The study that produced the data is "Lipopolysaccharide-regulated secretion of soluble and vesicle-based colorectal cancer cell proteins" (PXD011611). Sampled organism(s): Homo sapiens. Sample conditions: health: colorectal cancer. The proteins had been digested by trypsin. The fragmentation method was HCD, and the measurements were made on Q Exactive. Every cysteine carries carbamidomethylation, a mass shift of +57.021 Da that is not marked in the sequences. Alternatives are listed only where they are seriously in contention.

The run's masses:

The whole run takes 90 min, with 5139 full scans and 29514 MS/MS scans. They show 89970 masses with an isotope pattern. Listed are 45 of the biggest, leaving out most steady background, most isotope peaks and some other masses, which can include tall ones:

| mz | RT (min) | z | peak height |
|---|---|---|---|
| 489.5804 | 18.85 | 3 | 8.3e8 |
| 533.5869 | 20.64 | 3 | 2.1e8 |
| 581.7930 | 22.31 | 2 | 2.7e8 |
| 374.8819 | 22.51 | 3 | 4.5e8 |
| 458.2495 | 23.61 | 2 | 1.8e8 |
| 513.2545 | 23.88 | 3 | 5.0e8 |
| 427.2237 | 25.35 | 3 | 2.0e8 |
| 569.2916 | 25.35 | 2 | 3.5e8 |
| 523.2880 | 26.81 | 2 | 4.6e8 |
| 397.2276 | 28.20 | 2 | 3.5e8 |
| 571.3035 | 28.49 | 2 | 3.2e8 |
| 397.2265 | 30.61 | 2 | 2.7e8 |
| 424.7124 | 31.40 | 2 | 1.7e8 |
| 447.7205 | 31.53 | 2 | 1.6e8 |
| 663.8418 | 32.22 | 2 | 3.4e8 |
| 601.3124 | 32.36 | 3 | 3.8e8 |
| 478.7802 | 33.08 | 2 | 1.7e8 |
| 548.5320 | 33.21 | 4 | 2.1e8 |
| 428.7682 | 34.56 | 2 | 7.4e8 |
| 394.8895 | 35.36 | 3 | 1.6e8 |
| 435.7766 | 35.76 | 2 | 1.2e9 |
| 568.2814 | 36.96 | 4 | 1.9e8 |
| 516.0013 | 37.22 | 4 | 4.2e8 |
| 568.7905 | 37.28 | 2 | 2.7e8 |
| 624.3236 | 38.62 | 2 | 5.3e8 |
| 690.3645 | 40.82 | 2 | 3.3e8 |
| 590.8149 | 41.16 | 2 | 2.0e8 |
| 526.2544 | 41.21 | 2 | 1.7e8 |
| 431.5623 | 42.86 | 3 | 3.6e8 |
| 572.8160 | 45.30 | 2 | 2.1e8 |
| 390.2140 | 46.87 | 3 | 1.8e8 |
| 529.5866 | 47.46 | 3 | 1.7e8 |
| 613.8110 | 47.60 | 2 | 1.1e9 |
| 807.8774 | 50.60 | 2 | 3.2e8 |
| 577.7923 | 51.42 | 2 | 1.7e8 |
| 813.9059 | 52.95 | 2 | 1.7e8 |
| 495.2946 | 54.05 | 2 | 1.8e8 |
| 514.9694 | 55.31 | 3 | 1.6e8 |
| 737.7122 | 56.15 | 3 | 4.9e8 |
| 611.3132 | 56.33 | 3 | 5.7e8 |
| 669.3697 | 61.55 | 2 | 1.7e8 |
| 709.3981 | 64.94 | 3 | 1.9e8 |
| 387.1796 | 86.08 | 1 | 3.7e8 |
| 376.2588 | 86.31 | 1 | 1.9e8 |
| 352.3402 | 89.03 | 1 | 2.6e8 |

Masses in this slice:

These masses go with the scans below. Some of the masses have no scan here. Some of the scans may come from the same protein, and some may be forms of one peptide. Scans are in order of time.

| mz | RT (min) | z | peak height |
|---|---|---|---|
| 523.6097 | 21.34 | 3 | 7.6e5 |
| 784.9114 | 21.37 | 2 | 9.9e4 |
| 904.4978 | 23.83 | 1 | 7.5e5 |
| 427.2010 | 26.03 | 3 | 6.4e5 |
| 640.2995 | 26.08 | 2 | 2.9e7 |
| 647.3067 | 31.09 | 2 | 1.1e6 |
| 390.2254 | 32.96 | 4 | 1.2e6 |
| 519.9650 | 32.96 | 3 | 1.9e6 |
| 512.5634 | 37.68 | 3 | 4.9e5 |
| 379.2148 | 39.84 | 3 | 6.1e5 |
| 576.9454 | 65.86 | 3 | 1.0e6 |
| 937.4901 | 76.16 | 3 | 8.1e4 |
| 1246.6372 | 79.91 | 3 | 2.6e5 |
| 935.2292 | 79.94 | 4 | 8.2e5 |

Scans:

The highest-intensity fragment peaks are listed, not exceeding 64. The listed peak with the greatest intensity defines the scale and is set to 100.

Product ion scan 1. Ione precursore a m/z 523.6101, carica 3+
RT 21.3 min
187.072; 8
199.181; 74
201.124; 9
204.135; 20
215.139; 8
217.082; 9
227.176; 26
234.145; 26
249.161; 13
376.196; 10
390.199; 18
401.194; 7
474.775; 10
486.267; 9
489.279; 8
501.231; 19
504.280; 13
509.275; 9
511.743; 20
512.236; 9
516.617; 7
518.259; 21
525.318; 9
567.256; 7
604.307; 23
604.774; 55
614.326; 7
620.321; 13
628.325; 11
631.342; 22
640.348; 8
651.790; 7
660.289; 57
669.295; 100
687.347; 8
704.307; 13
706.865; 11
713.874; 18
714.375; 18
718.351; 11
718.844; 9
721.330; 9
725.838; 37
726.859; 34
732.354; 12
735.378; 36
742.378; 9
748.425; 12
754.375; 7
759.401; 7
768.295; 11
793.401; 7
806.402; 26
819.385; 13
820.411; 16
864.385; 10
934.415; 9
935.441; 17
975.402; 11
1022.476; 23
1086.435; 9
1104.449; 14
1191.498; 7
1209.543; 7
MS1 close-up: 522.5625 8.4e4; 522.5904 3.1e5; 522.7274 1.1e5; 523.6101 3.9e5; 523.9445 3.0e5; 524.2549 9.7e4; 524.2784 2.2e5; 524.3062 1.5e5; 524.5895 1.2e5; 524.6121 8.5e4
What each peak is: y2 +GK 204.14 | y4 +GE 390.20 | y5 +Q 518.26 | y6 +L 631.34 | y7 +Q 759.40 | y11^2+ 628.33 | y12^2+ +R(cit) 706.87 | y13^2+ +G 735.38 | y5-17 501.23 | y7-17 742.38 | y13-17^2+ 726.86 | b7-17 793.40
Best match: VGR(cit)RPDQQLQGEGK (confidence 85%); alternatively anything else (confidence 15%)

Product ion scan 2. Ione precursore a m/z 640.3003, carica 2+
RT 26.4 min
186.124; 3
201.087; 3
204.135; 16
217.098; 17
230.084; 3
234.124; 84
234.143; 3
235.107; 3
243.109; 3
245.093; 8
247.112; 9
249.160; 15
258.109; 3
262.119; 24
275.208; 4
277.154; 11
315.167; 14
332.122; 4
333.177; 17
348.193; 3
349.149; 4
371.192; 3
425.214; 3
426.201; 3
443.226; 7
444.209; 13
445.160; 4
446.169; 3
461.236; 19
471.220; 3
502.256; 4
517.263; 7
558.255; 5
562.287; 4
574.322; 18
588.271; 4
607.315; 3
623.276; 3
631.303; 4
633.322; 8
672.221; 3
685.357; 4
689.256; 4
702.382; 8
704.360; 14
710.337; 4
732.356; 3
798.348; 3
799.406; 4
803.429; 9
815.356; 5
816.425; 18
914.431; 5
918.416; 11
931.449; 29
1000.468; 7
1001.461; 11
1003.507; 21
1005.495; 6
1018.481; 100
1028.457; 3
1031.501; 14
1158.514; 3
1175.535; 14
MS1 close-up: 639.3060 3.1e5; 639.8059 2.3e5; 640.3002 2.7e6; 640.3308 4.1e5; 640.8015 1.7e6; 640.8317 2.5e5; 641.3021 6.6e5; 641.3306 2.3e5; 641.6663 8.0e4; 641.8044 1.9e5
What each peak is: y2 +GK 204.14 | y3 +E 333.18 | y4 +Q 461.24 | y5 +L 574.32 | y6 +Q 702.38 | y7 +N 816.43 | y8 +D 931.45 | y9 +S 1018.48 | b2 +NF 262.12 | b3 +S 349.15 | y2-18 186.12 | y3-18 315.17 | y4-18 443.23 | y4-17 444.21 | y6-17 685.36 | y8-17 914.43 | y9-18 1000.47 | y9-17 1001.46 | b2-17 245.09 | b3-17 332.12 | b4-18 446.17 | b6-17 689.26 | a2 234.12 | int. FS-18 217.10 | int. FS 235.11 | int. NQ 243.11 | int. QE 258.11 | int. LQE 371.19 | int. DNQL 471.22
Best match: NFSDNQLQEGK (confidence 99%)
Looks chimeric with: YLAEVAAGDDKK/2 at m/z 640.33, with y2 275.21 | b2 277.15 | b3 348.19 | y5 562.29 | y6 633.32 | y7 704.36 | y8 803.43 | y10 1003.51

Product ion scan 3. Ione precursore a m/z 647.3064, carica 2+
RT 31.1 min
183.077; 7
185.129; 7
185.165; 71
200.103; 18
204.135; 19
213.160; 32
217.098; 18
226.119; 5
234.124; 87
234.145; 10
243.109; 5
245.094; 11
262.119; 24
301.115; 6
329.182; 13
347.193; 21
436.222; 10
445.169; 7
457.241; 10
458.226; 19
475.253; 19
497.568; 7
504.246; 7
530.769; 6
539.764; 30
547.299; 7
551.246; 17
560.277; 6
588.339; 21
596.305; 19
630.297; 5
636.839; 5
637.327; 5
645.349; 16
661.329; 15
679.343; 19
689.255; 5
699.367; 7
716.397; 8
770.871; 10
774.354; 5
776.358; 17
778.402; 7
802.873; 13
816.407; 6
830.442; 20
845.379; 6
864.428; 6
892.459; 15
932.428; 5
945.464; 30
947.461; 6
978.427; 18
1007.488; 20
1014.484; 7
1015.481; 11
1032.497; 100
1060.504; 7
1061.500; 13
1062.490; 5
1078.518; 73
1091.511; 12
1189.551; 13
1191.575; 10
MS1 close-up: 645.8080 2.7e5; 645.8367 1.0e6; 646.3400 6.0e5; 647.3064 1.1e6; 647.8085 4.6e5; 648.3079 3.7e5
Compared with scan 2, this peptide measures about 14.01 Da heavier. Recurring here: that scan's b2 and y2. Shifted by that mass: that scan's y3 to 347.19, y4 to 475.25, y5 to 588.34, y6 to 716.40, y7 to 830.44.
What each peak is: y2 +GK 204.14 | y3 +E(me) 347.19 | y4 +Q 475.25 | y5 +L 588.34 | y6 +Q 716.40 | y7 +N 830.44 | y8 +D 945.46 | y9 +S 1032.50 | b2 +NF 262.12 | y3-18 329.18 | y4-18 457.24 | y4-17 458.23 | y6-17 699.37 | y9-18 1014.48 | y9-17 1015.48 | b2-17 245.09 | b6-17 689.26 | a2 234.12 | int. NQ 243.11 | int. SDNQ 445.17
Best match: NFSDNQLQE(me)GK (confidence 90%)

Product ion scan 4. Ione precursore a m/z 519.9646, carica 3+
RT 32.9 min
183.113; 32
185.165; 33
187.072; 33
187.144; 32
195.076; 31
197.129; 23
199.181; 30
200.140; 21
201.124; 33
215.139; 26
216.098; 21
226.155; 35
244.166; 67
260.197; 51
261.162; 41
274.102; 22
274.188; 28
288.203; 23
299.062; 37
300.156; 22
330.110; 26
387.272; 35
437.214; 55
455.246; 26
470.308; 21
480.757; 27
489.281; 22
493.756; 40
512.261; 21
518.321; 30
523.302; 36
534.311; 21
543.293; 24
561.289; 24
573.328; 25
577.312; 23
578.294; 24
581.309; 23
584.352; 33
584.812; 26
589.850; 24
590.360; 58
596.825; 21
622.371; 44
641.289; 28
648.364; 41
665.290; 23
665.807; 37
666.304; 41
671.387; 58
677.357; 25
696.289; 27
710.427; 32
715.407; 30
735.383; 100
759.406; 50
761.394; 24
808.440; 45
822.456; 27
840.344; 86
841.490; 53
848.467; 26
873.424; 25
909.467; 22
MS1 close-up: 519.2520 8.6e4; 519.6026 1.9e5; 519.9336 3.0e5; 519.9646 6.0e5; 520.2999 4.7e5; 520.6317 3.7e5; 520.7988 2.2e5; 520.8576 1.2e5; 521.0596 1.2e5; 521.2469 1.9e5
What each peak is: y2 +VR 274.19 | y3 +I 387.27 | y4 +M(ox) 534.31 | y6 +SN 735.38 | y7 +L 848.47 | b2 +KP 226.16 | b6 710.43 | y4-64 470.31 | y5-64 584.35 | y6-64 671.39 | b10-18^2+ 577.31
Best match: KPKVEQLSNM(ox)IVR (confidence 99%)

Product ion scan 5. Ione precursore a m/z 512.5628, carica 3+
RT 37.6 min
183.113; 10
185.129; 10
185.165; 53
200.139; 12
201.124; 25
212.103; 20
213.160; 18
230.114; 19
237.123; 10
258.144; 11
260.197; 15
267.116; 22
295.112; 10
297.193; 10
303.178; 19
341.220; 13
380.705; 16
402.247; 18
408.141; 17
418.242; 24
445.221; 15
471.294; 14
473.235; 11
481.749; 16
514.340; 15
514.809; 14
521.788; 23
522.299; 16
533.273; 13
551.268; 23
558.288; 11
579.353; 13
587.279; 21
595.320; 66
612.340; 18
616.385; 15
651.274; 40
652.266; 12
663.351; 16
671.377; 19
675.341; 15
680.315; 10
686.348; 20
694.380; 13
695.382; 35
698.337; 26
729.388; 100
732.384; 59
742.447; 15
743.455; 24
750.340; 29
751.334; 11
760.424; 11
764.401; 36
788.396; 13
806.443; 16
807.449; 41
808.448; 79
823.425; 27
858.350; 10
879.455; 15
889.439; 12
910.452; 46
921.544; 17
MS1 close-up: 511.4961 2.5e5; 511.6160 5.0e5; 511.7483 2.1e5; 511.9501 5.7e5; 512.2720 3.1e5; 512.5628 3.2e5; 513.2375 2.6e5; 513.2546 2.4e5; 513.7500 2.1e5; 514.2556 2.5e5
What each peak is: y5 551.27 | y6 +F 698.34 | y7 +C 858.35 | b2 +AL 185.13 | y2-18 258.14 | y6-18 680.32
Best match: ALDTNYCFSSTEK (confidence 90%)

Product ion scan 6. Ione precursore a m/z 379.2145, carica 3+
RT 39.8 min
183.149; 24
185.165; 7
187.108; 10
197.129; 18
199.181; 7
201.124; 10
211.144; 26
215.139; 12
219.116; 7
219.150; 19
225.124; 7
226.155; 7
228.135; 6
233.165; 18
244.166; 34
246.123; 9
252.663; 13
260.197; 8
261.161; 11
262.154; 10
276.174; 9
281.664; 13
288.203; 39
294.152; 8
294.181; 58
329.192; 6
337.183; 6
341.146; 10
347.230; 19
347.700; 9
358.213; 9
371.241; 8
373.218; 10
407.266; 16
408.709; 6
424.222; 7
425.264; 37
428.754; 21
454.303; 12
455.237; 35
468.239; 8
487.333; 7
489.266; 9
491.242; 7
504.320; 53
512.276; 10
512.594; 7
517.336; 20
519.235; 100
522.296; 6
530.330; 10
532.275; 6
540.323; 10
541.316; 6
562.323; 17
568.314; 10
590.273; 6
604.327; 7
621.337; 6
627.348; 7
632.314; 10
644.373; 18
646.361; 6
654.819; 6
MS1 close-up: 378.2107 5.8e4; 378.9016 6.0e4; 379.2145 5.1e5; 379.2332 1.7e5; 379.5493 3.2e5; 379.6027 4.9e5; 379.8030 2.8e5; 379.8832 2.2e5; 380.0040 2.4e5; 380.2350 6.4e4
What each peak is: y2 +FK 294.18 | y3 +I 407.27 | y4 +P 504.32 | y4^2+ 252.66 | b4 519.24 | b5 +L 632.31 | b4-64 455.24 | a4 491.24 | a5 604.33 | int. PIF 358.21
Best match: M(ox)RTNLPIFK (confidence 99%)

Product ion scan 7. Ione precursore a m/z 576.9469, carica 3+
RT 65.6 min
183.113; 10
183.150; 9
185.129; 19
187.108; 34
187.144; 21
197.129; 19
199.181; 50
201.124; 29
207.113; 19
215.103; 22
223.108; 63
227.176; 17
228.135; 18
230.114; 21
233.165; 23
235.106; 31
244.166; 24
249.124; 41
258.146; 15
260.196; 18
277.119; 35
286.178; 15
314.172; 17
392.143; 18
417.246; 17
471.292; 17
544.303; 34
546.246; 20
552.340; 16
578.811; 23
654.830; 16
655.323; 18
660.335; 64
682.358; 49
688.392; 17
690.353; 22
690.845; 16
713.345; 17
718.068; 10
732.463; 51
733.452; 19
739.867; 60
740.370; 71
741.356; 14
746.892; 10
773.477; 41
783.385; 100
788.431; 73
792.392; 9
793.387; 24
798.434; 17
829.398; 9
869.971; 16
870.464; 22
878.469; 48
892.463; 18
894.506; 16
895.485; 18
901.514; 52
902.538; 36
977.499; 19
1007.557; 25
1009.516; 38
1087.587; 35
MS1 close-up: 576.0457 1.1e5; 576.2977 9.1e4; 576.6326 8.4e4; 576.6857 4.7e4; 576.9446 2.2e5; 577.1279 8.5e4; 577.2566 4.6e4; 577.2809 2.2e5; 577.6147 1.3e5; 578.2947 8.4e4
What each peak is: y3 +LER 417.25 | y5 +NE 660.34 | y6 +K 788.43 | y7 +L 901.51 | y8 +W 1087.59 | y8^2+ 544.30 | y10^2+ +FE 682.36 | y11^2+ +D 739.87 | y12^2+ +S 783.39 | b11^2+ 713.35 | a2 223.11 | y11^2+ isotope 740.37
Best match: YSDFEWLKNELER (confidence 99%)

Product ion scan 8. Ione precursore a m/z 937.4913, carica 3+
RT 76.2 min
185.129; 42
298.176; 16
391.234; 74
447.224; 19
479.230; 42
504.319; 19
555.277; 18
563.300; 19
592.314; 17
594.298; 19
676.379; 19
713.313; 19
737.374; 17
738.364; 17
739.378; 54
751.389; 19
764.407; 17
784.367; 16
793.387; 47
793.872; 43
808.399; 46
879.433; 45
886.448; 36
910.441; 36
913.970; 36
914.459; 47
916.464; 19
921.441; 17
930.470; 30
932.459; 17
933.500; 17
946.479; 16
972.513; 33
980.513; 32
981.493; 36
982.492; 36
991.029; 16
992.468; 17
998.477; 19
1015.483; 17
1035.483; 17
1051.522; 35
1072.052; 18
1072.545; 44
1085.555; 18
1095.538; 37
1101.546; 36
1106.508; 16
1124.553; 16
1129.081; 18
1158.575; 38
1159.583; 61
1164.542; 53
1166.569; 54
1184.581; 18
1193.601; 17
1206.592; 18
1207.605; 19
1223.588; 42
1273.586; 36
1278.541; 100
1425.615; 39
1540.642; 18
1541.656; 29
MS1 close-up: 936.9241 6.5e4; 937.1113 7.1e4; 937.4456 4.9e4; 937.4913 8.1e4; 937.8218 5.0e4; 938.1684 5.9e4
What each peak is: y9 1085.56 | y13^2+ 764.41 | y16^2+ +PIQ 933.50 | y18^2+ +YN 1072.05 | b3 +SPL 298.18 | b5 +QE 555.28 | y18^2+ isotope 1072.55
Best match: SPLQELYNPIQLELSNTAVLHQM(ox)R (confidence 90%)

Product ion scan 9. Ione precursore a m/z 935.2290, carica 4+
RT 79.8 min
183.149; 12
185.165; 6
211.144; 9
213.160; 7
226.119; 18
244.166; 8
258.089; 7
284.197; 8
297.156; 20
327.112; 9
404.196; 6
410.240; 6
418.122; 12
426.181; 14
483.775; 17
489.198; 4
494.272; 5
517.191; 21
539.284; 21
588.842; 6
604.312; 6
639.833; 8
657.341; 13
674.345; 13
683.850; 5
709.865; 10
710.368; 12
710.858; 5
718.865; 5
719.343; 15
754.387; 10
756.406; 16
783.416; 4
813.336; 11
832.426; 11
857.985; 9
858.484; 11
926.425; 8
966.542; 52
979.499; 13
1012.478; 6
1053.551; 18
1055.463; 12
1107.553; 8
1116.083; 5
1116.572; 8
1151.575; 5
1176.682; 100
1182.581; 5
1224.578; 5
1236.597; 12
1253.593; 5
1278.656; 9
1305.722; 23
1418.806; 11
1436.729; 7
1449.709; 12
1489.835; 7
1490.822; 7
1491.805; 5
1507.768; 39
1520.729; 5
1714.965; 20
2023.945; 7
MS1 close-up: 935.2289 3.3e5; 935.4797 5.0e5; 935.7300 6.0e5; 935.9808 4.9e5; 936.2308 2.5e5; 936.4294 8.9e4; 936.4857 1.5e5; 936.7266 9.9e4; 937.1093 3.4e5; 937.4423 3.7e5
What each peak is: y4 494.27 | y5 +Y 657.34 | y6 +V 756.41 | y8 +PI 966.54 | y8^2+ 483.78 | y10 +PL 1176.68 | y10^2+ 588.84 | y11 +E 1305.72 | y12 +L 1418.81 | y13 +A 1489.84 | y15 +PQ 1714.97 | y15^2+ 857.99 | y19^2+ 1116.08 | y27^3+ 979.50 | b2 +VL 213.16 | b3 +A 284.20 | b9 1053.55 | b11^2+ +PG 604.31 | b12 +A 1278.66 | b12^2+ 639.83 | b14 +SA 1436.73 | b14^2+ 718.87 | b15 +A 1507.77 | b15^2+ 754.39 | b19 2023.95 | b19^2+ 1012.48 | y19-17^2+ 1107.55 | b13-18^2+ 674.35 | b14-18^2+ 709.87 | a2 185.17 | int. PL-28 183.15 | int. PL 211.14 | int. PQ 226.12 | int. PC 258.09 | int. PQA 297.16 | int. PQAL 410.24 | int. PCC 418.12 | int. PCCV 517.19 | int. IVYY 539.28 | b14-18^2+ isotope 710.37 | y15^2+ isotope 858.48
Best match: VLALYNQHNPGASAAPCCVPQALEPLPIVYYVGR (confidence 99%)

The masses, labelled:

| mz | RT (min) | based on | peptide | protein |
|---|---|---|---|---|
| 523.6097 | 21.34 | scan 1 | VGR(cit)RPDQQLQGEGK | SERBP1 |
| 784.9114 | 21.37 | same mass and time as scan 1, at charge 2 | VGR(cit)RPDQQLQGEGK | SERBP1 |
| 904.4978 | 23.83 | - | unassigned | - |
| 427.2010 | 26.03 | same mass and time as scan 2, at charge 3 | NFSDNQLQEGK | TAGLN2 |
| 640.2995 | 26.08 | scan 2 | NFSDNQLQEGK | TAGLN2 |
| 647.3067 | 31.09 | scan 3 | NFSDNQLQE(me)GK | TAGLN2 |
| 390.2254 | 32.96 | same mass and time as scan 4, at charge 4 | KPKVEQLSNM(ox)IVR | TGFB1 |
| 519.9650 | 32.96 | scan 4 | KPKVEQLSNM(ox)IVR | TGFB1 |
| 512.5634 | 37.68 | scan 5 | ALDTNYCFSSTEK | TGFB1 |
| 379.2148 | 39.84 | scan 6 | M(ox)RTNLPIFK | SNX12 |
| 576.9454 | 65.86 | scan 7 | YSDFEWLKNELER | SNX12 |
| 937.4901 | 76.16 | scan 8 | SPLQELYNPIQLELSNTAVLHQM(ox)R | CHST11 |
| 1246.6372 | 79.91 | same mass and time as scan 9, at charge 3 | VLALYNQHNPGASAAPCCVPQALEPLPIVYYVGR | TGFB1 |
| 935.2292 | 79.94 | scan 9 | VLALYNQHNPGASAAPCCVPQALEPLPIVYYVGR | TGFB1 |

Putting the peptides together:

- Scans 4, 5 and 9: 3 peptides of Transforming growth factor beta-1 proprotein (TGFB1, P01137). These scans cover residues 279-291 and 339-385 of its 390 residues.
- Scans 6 and 7: 2 peptides of Sorting nexin-12 (SNX12, Q9UMY4). These scans cover residues 54-62 and 72-84 of its 162 residues.